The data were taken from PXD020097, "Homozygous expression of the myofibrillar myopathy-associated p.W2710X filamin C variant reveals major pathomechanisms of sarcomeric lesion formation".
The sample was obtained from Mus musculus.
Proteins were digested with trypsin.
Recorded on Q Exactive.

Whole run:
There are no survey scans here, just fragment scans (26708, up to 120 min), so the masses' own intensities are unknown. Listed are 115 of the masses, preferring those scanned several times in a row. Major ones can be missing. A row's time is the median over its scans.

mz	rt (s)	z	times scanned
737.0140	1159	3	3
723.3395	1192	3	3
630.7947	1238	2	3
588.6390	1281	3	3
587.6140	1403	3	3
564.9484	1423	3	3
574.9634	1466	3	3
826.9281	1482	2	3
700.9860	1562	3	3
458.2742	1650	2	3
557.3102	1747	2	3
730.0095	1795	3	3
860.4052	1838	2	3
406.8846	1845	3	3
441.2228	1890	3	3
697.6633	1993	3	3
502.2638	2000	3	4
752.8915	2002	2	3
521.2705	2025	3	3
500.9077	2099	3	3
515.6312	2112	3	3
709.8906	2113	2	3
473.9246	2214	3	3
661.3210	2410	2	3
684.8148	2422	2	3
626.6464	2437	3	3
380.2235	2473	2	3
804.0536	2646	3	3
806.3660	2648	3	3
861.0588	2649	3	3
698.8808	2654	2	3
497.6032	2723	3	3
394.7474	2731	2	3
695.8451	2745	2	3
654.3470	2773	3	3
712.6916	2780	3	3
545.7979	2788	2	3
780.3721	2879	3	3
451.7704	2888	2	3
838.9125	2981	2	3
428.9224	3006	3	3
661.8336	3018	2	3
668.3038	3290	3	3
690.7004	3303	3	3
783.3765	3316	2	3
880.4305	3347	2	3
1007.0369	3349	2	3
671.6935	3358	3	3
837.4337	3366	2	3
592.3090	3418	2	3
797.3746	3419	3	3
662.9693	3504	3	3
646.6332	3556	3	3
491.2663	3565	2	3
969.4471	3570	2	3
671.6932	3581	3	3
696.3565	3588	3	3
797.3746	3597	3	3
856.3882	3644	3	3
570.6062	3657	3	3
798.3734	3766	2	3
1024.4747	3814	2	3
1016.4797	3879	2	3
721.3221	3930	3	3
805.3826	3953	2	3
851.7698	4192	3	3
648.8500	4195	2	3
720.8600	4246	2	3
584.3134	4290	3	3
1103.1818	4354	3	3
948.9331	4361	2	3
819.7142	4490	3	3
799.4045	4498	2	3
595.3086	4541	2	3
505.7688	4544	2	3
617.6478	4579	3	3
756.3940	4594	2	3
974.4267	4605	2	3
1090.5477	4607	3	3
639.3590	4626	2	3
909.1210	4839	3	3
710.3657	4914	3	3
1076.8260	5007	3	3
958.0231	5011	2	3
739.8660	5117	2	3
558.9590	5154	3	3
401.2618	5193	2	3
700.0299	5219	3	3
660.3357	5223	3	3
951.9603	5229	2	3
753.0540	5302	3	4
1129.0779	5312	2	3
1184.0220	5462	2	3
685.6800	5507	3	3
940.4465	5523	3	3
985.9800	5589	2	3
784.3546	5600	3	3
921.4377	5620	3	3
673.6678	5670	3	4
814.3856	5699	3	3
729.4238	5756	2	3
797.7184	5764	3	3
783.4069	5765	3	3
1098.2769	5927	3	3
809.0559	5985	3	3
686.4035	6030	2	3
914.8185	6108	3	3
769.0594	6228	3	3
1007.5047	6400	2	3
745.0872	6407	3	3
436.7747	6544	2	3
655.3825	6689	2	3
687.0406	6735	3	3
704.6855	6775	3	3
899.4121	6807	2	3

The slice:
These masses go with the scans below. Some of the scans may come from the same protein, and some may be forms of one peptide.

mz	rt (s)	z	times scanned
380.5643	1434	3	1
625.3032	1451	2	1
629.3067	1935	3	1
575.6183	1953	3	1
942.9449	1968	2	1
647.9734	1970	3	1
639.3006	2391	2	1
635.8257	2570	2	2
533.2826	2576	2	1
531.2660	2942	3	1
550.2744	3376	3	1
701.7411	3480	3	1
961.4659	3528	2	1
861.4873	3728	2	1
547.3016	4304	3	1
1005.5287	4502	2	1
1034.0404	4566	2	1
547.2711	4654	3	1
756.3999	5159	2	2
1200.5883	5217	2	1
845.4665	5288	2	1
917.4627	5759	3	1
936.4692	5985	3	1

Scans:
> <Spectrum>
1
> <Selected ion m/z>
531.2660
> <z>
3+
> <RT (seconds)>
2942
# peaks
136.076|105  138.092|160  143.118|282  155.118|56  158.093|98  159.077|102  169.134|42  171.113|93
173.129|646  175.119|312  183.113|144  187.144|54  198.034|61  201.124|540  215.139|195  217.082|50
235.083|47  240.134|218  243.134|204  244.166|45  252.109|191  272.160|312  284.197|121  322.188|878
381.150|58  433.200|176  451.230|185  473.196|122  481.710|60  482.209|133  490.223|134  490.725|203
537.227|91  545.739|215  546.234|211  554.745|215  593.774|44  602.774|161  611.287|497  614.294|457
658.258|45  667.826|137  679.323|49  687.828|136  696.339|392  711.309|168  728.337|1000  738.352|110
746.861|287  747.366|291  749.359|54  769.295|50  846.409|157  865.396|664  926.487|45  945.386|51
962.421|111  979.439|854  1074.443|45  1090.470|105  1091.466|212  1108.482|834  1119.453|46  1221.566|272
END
Top candidate: VTGLLENHNYEFR
How sure: 99%
From: Titin (Ttn, A2ASS6)
Annotated peaks:
136.076 Imm-Y
143.118 GL-CO internal
158.093 y1-NH3
159.077 TG internal
171.113 GL internal
173.129 a2
175.119 y1
183.113 b2-H2O
201.124 b2
215.139 LE-CO internal
240.134 b3-H2O
243.134 LE internal
252.109 NH internal
272.160 TGL internal
284.197 GLL internal
322.188 y2
381.150 ENH internal
433.200 y6²⁺
451.230 y3
481.710 y7-NH3²⁺
490.223 y7²⁺
545.739 y8-H2O²⁺
546.234 y8-NH3²⁺
554.745 y8²⁺
602.774 y9-NH3²⁺
611.287 y9²⁺
614.294 y4
667.826 y10²⁺
687.828 y11-NH3²⁺
696.339 y11²⁺
711.309 y5-NH3
728.337 y5
738.352 y12-NH3²⁺
746.861 y12²⁺
747.366 y12²⁺ isotope
865.396 y6
979.439 y7
1090.470 y8-H2O
1108.482 y8
1221.566 y9

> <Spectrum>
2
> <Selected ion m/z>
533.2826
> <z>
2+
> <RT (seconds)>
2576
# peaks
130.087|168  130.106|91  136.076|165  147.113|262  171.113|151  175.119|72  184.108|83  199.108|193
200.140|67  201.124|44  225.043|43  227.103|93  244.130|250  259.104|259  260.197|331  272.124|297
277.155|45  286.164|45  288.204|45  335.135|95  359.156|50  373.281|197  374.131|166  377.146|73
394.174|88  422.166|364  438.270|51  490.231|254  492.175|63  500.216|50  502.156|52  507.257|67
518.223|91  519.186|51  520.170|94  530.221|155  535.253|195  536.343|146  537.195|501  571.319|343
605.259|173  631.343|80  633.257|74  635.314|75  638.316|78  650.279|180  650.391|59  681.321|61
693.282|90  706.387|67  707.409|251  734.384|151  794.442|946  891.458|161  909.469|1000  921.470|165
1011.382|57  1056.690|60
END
Top candidate: (cam)-VDSGNYILK
How sure: 90%
From: Titin (Ttn, A2ASS6)
Annotated peaks:
130.087 y1-NH3
136.076 Imm-Y
147.113 y1
244.130 a2
259.104 SGN internal
260.197 y2
272.124 b2
277.155 YI internal
335.135 GNY internal
359.156 b3
373.281 y3
374.131 DSGN internal
422.166 SGNY internal
530.221 b5
536.343 y4
650.391 y5
693.282 b6
707.409 y6
794.442 y7
891.458 y8-H2O
909.469 y8

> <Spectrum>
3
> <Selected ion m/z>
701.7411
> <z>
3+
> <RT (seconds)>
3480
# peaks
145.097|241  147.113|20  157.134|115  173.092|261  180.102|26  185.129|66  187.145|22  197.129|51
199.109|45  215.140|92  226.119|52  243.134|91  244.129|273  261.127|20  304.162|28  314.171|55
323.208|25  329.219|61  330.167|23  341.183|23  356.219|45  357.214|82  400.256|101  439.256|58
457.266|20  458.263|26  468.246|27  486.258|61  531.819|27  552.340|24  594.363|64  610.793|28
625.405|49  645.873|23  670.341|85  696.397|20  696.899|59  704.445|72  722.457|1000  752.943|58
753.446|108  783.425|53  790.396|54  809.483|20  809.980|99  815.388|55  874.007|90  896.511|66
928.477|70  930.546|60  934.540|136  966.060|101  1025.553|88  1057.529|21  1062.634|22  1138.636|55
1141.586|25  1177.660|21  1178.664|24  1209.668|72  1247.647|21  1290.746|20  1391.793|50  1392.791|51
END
Top candidate: TAAIEIITLDKPDPPKGPVK
How sure: 99%
From: Titin (Ttn, A2ASS6)
Annotated peaks:
145.097 a2
147.113 y1
157.134 AI-CO internal
173.092 b2
185.129 AI internal
187.145 IT-CO internal
197.129 PV internal
215.140 IT internal
226.119 b3-H2O
243.134 IE internal
244.129 b3
314.171 AIE internal
323.208 PPK internal
329.219 a4
330.167 TLD internal
341.183 DKP internal
356.219 IEI internal
357.214 b4
400.256 y4
457.266 EIIT internal
458.263 a5
468.246 b5-H2O
486.258 b5
531.819 y10²⁺
625.405 y6
645.873 y12²⁺
696.397 y13²⁺
722.457 y7
752.943 y14²⁺
809.483 y15²⁺
874.007 y16²⁺
930.546 y17²⁺
934.540 y9
966.060 y18²⁺
1062.634 y10
1177.660 y11
1178.664 y11 isotope
1290.746 y12
1391.793 y13
1392.791 y13 isotope

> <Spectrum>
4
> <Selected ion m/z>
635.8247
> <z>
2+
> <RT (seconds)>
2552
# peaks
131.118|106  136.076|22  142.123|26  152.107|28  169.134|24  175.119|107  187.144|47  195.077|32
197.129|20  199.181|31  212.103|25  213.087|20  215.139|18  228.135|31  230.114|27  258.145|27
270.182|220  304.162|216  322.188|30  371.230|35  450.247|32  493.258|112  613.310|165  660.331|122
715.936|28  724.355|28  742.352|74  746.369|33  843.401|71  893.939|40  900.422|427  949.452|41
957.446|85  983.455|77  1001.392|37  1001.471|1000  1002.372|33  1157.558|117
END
Top candidate: LK(fo)TGTEYQFR
How sure: 90%
From: Titin (Ttn, A2ASS6)
Annotated peaks:
136.076 Imm-Y
175.119 y1
258.145 K(fo)T internal
270.182 b2
322.188 y2
371.230 b3
450.247 y3
613.310 y4
742.352 y5
843.401 y6
900.422 y7
983.455 y8-H2O
1001.471 y8
1157.558 y9

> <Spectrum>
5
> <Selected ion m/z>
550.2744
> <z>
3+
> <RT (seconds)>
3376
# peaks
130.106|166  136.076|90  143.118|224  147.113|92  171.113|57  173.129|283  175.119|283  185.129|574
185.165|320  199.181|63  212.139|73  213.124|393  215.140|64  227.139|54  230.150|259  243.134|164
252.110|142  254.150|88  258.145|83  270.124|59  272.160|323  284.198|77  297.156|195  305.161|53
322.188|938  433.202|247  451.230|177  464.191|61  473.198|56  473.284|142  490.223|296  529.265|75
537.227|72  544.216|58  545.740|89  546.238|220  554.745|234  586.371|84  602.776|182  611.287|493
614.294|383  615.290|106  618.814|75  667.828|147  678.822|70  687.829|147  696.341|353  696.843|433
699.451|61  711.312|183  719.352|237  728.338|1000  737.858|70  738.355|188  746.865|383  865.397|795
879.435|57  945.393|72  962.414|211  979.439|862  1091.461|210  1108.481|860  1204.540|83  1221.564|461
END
Compared with scan 1, the neutral mass is about 57.03 Da heavier. The peaks in common include scan 1's y7²⁺, y8, y8²⁺, y9, y9²⁺, y10²⁺, y11²⁺ and y12²⁺. Moved by the same mass: scan 1's b2 to 258.145.
Top candidate: (cam)-VTGLLENHNYEFR
How sure: 75%
Other possibilities: something unlisted (confidence 25%)
From: Titin (Ttn, A2ASS6), if the peptide is right
Annotated peaks:
136.076 Imm-Y
143.118 GL-CO internal
171.113 GL internal
175.119 y1
215.140 LE-CO internal
230.150 a2
243.134 LE internal
252.110 NH internal
254.150 TGL-H2O internal
258.145 b2
272.160 TGL internal
284.198 GLL internal
297.156 b3-H2O
305.161 y2-NH3
322.188 y2
433.202 y6²⁺
451.230 y3
490.223 y7²⁺
544.216 HNYE internal
545.740 y8-H2O²⁺
554.745 y8²⁺
602.776 y9-NH3²⁺
611.287 y9²⁺
614.294 y4
667.828 y10²⁺
687.829 y11-NH3²⁺
696.341 y11²⁺
696.843 y11²⁺ isotope
711.312 y5-NH3
728.338 y5
737.858 b12²⁺
738.355 y12-NH3²⁺
746.865 y12²⁺
865.397 y6
962.414 y7-NH3
979.439 y7
1091.461 y8-NH3
1108.481 y8
1204.540 y9-NH3
1221.564 y9

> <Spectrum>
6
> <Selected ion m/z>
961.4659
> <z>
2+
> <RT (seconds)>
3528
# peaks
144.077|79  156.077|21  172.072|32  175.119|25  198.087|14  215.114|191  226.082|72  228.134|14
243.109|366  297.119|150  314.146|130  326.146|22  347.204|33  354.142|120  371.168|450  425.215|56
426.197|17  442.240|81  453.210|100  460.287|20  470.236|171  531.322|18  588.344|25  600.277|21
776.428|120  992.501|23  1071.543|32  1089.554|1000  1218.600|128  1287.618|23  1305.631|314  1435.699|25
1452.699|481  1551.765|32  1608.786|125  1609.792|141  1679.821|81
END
Top candidate: (cam)-NAAGVFSEPSESTGAITAR
How sure: 70%
Other possibilities: something unlisted (confidence 30%)
From: Titin (Ttn, A2ASS6), if the peptide is right
Annotated peaks:
144.077 a1
172.072 b1
175.119 y1
215.114 a2
226.082 b2-NH3
228.134 AGV internal
243.109 b2
297.119 b3-NH3
314.146 b3
347.204 y3
354.142 b4-NH3
371.168 b4
442.240 a5
453.210 b5-NH3
460.287 y4
470.236 b5
531.322 y5
588.344 y6
600.277 b6-NH3
776.428 y8
992.501 y10
1071.543 y11-H2O
1089.554 y11
1218.600 y12
1287.618 y13-H2O
1305.631 y13
1452.699 y14
1551.765 y15
1608.786 y16
1609.792 y16 isotope
1679.821 y17

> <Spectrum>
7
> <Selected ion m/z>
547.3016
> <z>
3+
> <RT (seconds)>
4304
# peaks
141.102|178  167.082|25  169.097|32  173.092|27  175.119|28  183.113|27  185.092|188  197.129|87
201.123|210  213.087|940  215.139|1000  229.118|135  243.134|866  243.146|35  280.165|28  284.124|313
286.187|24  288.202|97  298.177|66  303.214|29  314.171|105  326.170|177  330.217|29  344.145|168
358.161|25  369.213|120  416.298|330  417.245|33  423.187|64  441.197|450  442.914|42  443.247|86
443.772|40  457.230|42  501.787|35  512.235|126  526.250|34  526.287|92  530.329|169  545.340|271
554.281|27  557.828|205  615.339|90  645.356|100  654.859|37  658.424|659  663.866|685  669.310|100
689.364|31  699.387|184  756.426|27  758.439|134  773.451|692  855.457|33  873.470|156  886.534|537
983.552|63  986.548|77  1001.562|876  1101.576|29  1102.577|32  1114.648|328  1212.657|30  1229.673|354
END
Top candidate: LEAPDIDLDLELRK
How sure: 99%
From: Titin (Ttn, A2ASS6)
Annotated peaks:
141.102 AP-CO internal
169.097 AP internal
185.092 PD-CO internal
201.123 DI-CO internal
213.087 PD internal
215.139 a2
229.118 DI internal
243.134 b2
284.124 APD internal
286.187 y2-NH3
303.214 y2
314.171 b3
326.170 PDI internal
344.145 DID internal
358.161 DLE internal
416.298 y3
441.197 PDID internal
442.914 y11³⁺
443.772 y7²⁺
457.230 DIDL internal
526.250 b5
545.340 y4
554.281 PDIDL internal
557.828 y9²⁺
615.339 y10²⁺
654.859 y11-H2O²⁺
658.424 y5
663.866 y11²⁺
669.310 PDIDLD internal
699.387 y12²⁺
756.426 y6-NH3
773.451 y6
886.534 y7
983.552 y8-H2O
1001.562 y8
1114.648 y9
1212.657 y10-NH3
1229.673 y10

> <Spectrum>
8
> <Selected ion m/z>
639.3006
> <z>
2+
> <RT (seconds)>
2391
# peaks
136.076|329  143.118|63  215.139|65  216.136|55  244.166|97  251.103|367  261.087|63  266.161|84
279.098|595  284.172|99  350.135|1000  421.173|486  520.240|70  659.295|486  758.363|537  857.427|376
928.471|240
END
Top candidate: (fo)-SYAAVVTNC(cam)HK
How sure: 90%
From: Titin (Ttn, A2ASS6)
Annotated peaks:
136.076 Imm-Y
251.103 a2
261.087 b2-H2O
266.161 y2-H2O
279.098 b2
284.172 y2
350.135 b3
421.173 b4
520.240 b5
659.295 y5
758.363 y6
857.427 y7
928.471 y8

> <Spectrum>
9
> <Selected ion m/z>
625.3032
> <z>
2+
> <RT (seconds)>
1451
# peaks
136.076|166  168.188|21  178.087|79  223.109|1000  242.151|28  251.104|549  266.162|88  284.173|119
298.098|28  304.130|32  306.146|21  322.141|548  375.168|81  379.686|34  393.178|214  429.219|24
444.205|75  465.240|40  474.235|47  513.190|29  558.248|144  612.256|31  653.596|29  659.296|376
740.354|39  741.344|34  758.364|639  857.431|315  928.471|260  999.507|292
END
Compared with scan 8, the neutral mass is about 27.99 Da lighter. Recurring here: scan 8's y2, y5, y6, y7 and y8. Shifted by that mass: that scan's b2 to 251.104, b3 to 322.141, b4 to 393.178.
Top candidate: SYAAVVTNC(cam)HK
How sure: 99%
From: Titin (Ttn, A2ASS6)
Annotated peaks:
136.076 Imm-Y
223.109 a2
242.151 AAV internal
251.104 b2
266.162 y2-H2O
284.173 y2
298.098 C(cam)H internal
304.130 b3-H2O
306.146 YAA internal
322.141 b3
375.168 b4-H2O
379.686 y6²⁺
393.178 b4
429.219 y7²⁺
444.205 y3
474.235 b5-H2O
513.190 TNC(cam)H internal
558.248 y4
659.296 y5
740.354 y6-H2O
741.344 y6-NH3
758.364 y6
857.431 y7
928.471 y8
999.507 y9

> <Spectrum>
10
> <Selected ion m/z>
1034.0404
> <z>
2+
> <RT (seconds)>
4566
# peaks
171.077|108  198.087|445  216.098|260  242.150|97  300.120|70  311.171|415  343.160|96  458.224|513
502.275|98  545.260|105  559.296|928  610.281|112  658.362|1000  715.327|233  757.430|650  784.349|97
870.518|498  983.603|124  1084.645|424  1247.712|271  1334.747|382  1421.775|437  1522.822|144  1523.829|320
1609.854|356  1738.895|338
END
Top candidate: (cam)-ASIESTSSYTLLVVGNVNR
How sure: 70%
Other possibilities: something unlisted (confidence 30%)
From: Titin (Ttn, A2ASS6), if the peptide is right
Annotated peaks:
198.087 b2-H2O
216.098 b2
311.171 b3-H2O
458.224 b4
502.275 y4
545.260 b5
559.296 y5
658.362 y6
715.327 b7-H2O
757.430 y7
870.518 y8
983.603 y9
1084.645 y10
1247.712 y11
1334.747 y12
1421.775 y13
1522.822 y14
1609.854 y15
1738.895 y16

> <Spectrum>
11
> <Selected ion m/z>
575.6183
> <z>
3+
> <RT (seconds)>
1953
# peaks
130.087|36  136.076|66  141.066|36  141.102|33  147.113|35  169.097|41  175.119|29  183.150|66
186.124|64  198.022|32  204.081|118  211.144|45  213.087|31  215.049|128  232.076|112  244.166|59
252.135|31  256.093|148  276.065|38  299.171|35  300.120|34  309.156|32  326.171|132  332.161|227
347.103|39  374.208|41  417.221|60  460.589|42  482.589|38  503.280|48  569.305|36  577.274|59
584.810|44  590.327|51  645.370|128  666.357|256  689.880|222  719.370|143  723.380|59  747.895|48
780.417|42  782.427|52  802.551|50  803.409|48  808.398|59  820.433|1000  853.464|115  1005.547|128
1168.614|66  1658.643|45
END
Top candidate: AC(cam)DPIYK(cam)PGPPNNPK
How sure: 90%
From: Titin (Ttn, A2ASS6)
Annotated peaks:
130.087 y1-NH3
136.076 Imm-Y
147.113 y1
183.150 PI-CO internal
204.081 a2
211.144 PI internal
213.087 DP internal
232.076 b2
244.166 y2
252.135 PGP internal
276.065 C(cam)D internal
309.156 PPN internal
326.171 DPI internal
347.103 b3
374.208 PIY internal
503.280 y9²⁺
569.305 y5
577.274 PGPPNN internal
584.810 y10²⁺
666.357 y6
689.880 y12²⁺
723.380 y7
803.409 y8-NH3
820.433 y8
1005.547 y9
1168.614 y10

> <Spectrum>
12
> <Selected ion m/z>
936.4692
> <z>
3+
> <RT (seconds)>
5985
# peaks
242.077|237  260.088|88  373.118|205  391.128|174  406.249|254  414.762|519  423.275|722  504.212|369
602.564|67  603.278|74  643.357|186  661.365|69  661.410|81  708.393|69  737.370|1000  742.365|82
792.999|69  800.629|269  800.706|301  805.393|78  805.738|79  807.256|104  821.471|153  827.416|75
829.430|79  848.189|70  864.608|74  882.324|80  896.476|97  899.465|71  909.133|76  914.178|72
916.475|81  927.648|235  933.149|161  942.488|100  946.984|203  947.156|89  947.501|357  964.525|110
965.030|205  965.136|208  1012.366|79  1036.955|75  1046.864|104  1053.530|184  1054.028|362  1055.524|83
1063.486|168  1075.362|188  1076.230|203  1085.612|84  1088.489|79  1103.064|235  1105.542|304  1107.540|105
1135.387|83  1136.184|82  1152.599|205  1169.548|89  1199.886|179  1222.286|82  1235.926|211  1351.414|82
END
Top candidate: (cam)-DSMIVVWERPASDGGSEILGYVLEK
How sure: 30%
Other possibilities: D(cam)SMIVVWERPASDGGSEILGYVLEK (confidence 5%); something unlisted (confidence 65%)
From: Titin (Ttn, A2ASS6), if the peptide is right
Annotated peaks (first sequence):
242.077 b2-H2O
260.088 b2
373.118 b3-H2O
391.128 b3
504.212 b4
603.278 b5
708.393 y6
821.471 y7
1053.530 y19²⁺
1054.028 y19²⁺ isotope
1103.064 y20²⁺
1152.599 y21²⁺

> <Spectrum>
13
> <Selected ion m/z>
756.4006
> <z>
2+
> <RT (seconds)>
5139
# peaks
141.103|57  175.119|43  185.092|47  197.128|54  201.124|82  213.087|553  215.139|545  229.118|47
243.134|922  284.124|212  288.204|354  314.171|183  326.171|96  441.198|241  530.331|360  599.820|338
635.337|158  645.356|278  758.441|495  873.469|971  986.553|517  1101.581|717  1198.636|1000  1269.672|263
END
Against scan 7, the neutral mass is about 128.10 Da lighter. Recurring here: that scan's b2 and b3. Shifted by that mass: scan 7's y2 to 175.119 (y1 here), y3 to 288.204 (y2 here), y5 to 530.331 (y4 here), y6 to 645.356 (y5 here), y7 to 758.441 (y6 here).
Top candidate: LEAPDIDLDLELR
How sure: 99%
From: Titin (Ttn, A2ASS6)
Annotated peaks:
175.119 y1
185.092 PD-CO internal
201.124 DI-CO internal
213.087 PD internal
215.139 a2
229.118 DI internal
243.134 b2
284.124 APD internal
288.204 y2
314.171 b3
326.171 PDI internal
441.198 PDID internal
530.331 y4
599.820 y10²⁺
635.337 y11²⁺
645.356 y5
758.441 y6
873.469 y7
986.553 y8
1101.581 y9
1198.636 y10
1269.672 y11

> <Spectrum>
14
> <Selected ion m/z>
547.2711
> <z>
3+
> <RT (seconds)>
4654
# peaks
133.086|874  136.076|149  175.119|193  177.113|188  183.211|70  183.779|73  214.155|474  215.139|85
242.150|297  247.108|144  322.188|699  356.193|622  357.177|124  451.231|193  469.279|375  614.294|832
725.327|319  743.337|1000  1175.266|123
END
Top candidate: (cam)-ALNLEEGIEYEFR
How sure: 75%
Other possibilities: something unlisted (confidence 25%)
From: Titin (Ttn, A2ASS6), if the peptide is right
Annotated peaks:
136.076 Imm-Y
175.119 y1
214.155 a2
242.150 b2
322.188 y2
356.193 b3
357.177 NLE internal
451.231 y3
469.279 b4
614.294 y4
725.327 y5-H2O
743.337 y5

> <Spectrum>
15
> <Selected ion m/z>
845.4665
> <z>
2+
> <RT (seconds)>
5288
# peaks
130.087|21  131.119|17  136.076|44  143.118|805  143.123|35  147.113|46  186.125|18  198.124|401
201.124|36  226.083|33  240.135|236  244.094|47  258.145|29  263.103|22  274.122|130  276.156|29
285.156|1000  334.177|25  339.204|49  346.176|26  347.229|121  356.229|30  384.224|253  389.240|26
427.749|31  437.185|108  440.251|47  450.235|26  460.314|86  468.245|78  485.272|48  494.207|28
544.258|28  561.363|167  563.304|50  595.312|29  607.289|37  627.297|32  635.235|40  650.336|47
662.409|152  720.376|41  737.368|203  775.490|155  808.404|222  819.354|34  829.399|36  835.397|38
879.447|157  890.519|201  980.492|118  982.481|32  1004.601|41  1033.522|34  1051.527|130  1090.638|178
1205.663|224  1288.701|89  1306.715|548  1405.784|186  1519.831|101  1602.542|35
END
Top candidate: (cam)-INVTDSLDLTTLSIK
How sure: 85%
Other possibilities: something unlisted (confidence 15%)
From: Titin (Ttn, A2ASS6)
Annotated peaks:
130.087 y1-NH3
143.118 a1
147.113 y1
201.124 VT internal
285.156 b2
347.229 y3
356.229 a3
384.224 b3
460.314 y4
468.245 b4-NH3
485.272 b4
561.363 y5
662.409 y6
775.490 y7
890.519 y8
1090.638 y10
1205.663 y11
1288.701 y12-H2O
1306.715 y12
1405.784 y13
1519.831 y14

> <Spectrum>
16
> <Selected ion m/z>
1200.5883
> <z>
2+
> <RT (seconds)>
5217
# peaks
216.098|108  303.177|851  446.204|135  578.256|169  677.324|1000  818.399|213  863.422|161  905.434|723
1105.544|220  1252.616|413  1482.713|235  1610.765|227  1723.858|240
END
Top candidate: (cam)-ASFTNVIETQFTVSGLTEDQR
How sure: 40%
Other possibilities: something unlisted (confidence 60%)
From: Titin (Ttn, A2ASS6), if the peptide is right
Annotated peaks:
216.098 b2
303.177 y2
446.204 b4-H2O
578.256 b5
677.324 b6
818.399 y7
905.434 y8
1105.544 y10
1252.616 y11
1610.765 y14
1723.858 y15

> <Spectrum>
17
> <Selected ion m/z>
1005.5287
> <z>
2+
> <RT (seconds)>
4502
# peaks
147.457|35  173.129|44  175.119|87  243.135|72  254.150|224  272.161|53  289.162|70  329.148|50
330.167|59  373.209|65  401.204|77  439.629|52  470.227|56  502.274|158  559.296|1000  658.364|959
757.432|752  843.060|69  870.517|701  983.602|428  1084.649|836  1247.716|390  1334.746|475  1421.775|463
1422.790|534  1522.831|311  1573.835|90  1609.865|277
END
Top candidate: ASIESTSSYTLLVVGNVNR
How sure: 99%
From: Titin (Ttn, A2ASS6)
Annotated peaks:
175.119 y1
243.135 IE internal
254.150 b3-H2O
272.161 b3
289.162 y2
330.167 SIE internal
373.209 a4
401.204 b4
470.227 b5-H2O
502.274 y4
559.296 y5
658.364 y6
757.432 y7
870.517 y8
983.602 y9
1084.649 y10
1247.716 y11
1334.746 y12
1421.775 y13
1422.790 y13 isotope
1522.831 y14
1609.865 y15

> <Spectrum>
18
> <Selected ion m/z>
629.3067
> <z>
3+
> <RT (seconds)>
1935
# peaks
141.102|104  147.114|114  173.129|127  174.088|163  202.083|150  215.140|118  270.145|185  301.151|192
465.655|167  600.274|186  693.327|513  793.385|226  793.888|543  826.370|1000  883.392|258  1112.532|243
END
Top candidate: NSVSLSWTK(cam)PEHDGGSK
How sure: 30%
Other possibilities: NSVSLSWTKPE(cam)HDGGSK (confidence 5%); something unlisted (confidence 65%)
From: Titin (Ttn, A2ASS6), if the peptide is right
Annotated peaks (first sequence):
147.114 y1
174.088 a2
202.083 b2
301.151 b3
600.274 y6
693.327 y12²⁺
793.385 y14²⁺
826.370 y8
1112.532 y10

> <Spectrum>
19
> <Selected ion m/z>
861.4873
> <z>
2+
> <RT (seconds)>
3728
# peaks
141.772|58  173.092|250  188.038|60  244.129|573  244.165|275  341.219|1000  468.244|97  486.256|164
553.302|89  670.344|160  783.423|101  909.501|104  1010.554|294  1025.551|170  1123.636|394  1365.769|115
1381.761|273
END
Relative to scan 3, the neutral mass is about 381.24 Da lighter. Shared peaks include that scan's b2, b3 and b5. Moved by the same mass: that scan's y6 to 244.165 (y2 here), y7 to 341.219 (y3 here), y9 to 553.302 (y5 here), y12 to 909.501 (y8 here), y13 to 1010.554 (y9 here).
Top candidate: TAAIEIITLDKPDPPK
How sure: 99%
From: Titin (Ttn, A2ASS6)
Annotated peaks:
173.092 b2
244.129 b3
244.165 y2
341.219 y3
468.244 b5-H2O
486.256 b5
553.302 y5
909.501 y8
1010.554 y9
1123.636 y10
1365.769 y12
1381.761 b13

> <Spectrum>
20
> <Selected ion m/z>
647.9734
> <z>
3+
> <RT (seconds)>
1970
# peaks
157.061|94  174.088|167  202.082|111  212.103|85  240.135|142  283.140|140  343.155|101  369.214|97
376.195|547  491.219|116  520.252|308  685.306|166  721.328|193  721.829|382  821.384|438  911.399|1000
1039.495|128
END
Top candidate: NSVSLSWEKPEH(cam)DGGSR
How sure: 75%
Other possibilities: something unlisted (confidence 25%)
From: Titin (Ttn, A2ASS6), if the peptide is right
Annotated peaks:
174.088 a2
202.082 b2
283.140 b3-H2O
343.155 y6²⁺
376.195 y4
491.219 y5
520.252 y9²⁺
685.306 y6
721.328 y12²⁺
821.384 y14²⁺
911.399 y8
1039.495 y9

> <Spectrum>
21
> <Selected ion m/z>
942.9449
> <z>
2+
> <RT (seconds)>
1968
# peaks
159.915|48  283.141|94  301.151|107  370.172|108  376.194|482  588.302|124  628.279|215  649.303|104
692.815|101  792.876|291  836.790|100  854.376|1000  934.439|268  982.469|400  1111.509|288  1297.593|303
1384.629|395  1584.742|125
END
Top candidate: NSVSLSWEKPEHDGGSR
How sure: 99%
From: Titin (Ttn, A2ASS6)
Annotated peaks:
283.141 b3-H2O
301.151 b3
370.172 b4-H2O
376.194 y4
588.302 b6
628.279 y6
649.303 y11²⁺
692.815 y12²⁺
792.876 y14²⁺
854.376 y8
934.439 p-NH3²⁺
982.469 y9
1111.509 y10
1297.593 y11
1384.629 y12
1584.742 y14

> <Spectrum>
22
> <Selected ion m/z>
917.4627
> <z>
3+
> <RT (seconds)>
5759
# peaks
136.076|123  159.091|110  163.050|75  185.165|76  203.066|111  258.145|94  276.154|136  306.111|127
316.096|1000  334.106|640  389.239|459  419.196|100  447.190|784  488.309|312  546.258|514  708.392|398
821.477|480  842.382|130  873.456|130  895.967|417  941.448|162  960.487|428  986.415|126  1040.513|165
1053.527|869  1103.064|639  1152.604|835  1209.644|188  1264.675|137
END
Top candidate: DSMIVVWERPASDGGSEILGYVLEK
How sure: 98%
From: Titin (Ttn, A2ASS6)
Annotated peaks:
136.076 Imm-Y
159.091 Imm-W
203.066 b2
258.145 y2-H2O
276.154 y2
306.111 a3
316.096 b3-H2O
334.106 b3
389.239 y3
419.196 a4
447.190 b4
488.309 y4
546.258 b5
708.392 y6
821.477 y7
895.967 y17²⁺
960.487 y18²⁺
1053.527 y19²⁺
1103.064 y20²⁺
1152.604 y21²⁺
1264.675 y12

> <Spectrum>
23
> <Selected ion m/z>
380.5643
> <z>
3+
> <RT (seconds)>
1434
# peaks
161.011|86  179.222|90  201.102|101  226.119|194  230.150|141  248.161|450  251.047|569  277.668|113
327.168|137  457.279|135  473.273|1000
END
Top candidate: LNKTPIPQTK
How sure: 90%
From: Titin (Ttn, A2ASS6)
Annotated peaks:
226.119 PQ internal
230.150 y2-H2O
248.161 y2
277.668 b5²⁺
327.168 PQT internal
457.279 b4
473.273 y4

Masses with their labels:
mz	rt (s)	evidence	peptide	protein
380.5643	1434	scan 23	LNKTPIPQTK	Ttn
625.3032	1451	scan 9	SYAAVVTNC(cam)HK	Ttn
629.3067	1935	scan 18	NSVSLSWTK(cam)PEHDGGSK (only a guess)	Ttn, if the peptide is right
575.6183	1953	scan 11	AC(cam)DPIYK(cam)PGPPNNPK	Ttn
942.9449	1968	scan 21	NSVSLSWEKPEHDGGSR	Ttn
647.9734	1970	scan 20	NSVSLSWEKPEH(cam)DGGSR (uncertain)	Ttn, if the peptide is right
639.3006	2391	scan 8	(fo)-SYAAVVTNC(cam)HK	Ttn
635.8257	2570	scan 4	LK(fo)TGTEYQFR	Ttn
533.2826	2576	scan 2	(cam)-VDSGNYILK	Ttn
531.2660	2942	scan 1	VTGLLENHNYEFR	Ttn
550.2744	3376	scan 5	(cam)-VTGLLENHNYEFR (uncertain)	Ttn, if the peptide is right
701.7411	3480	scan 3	TAAIEIITLDKPDPPKGPVK	Ttn
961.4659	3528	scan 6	(cam)-NAAGVFSEPSESTGAITAR (uncertain)	Ttn, if the peptide is right
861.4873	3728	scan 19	TAAIEIITLDKPDPPK	Ttn
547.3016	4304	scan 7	LEAPDIDLDLELRK	Ttn
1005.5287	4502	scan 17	ASIESTSSYTLLVVGNVNR	Ttn
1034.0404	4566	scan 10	(cam)-ASIESTSSYTLLVVGNVNR (uncertain)	Ttn, if the peptide is right
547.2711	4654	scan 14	(cam)-ALNLEEGIEYEFR (uncertain)	Ttn, if the peptide is right
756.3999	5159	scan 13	LEAPDIDLDLELR	Ttn
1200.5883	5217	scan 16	(cam)-ASFTNVIETQFTVSGLTEDQR (only a guess)	Ttn, if the peptide is right
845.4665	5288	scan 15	(cam)-INVTDSLDLTTLSIK	Ttn
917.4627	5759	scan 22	DSMIVVWERPASDGGSEILGYVLEK	Ttn
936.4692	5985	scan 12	(cam)-DSMIVVWERPASDGGSEILGYVLEK (only a guess)	Ttn, if the peptide is right

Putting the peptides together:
- Scans 1, 2, 3, 4, 7, 8, 9, 11, 13, 15, 17, 19, 21, 22 and 23: 14 peptides of Titin (Ttn, A2ASS6). These scans cover residues 23694-23712, 23852-23868, 24179-24188, 24398-24406, 24540-24564, 24587-24599, 24620-24634, 24726-24739, 24868-24878, 25065-25079, 25101-25120 and 25176-25185 of its 35213 residues. Scans 5, 6, 10, 12, 14, 16, 18 and 20 may belong here too.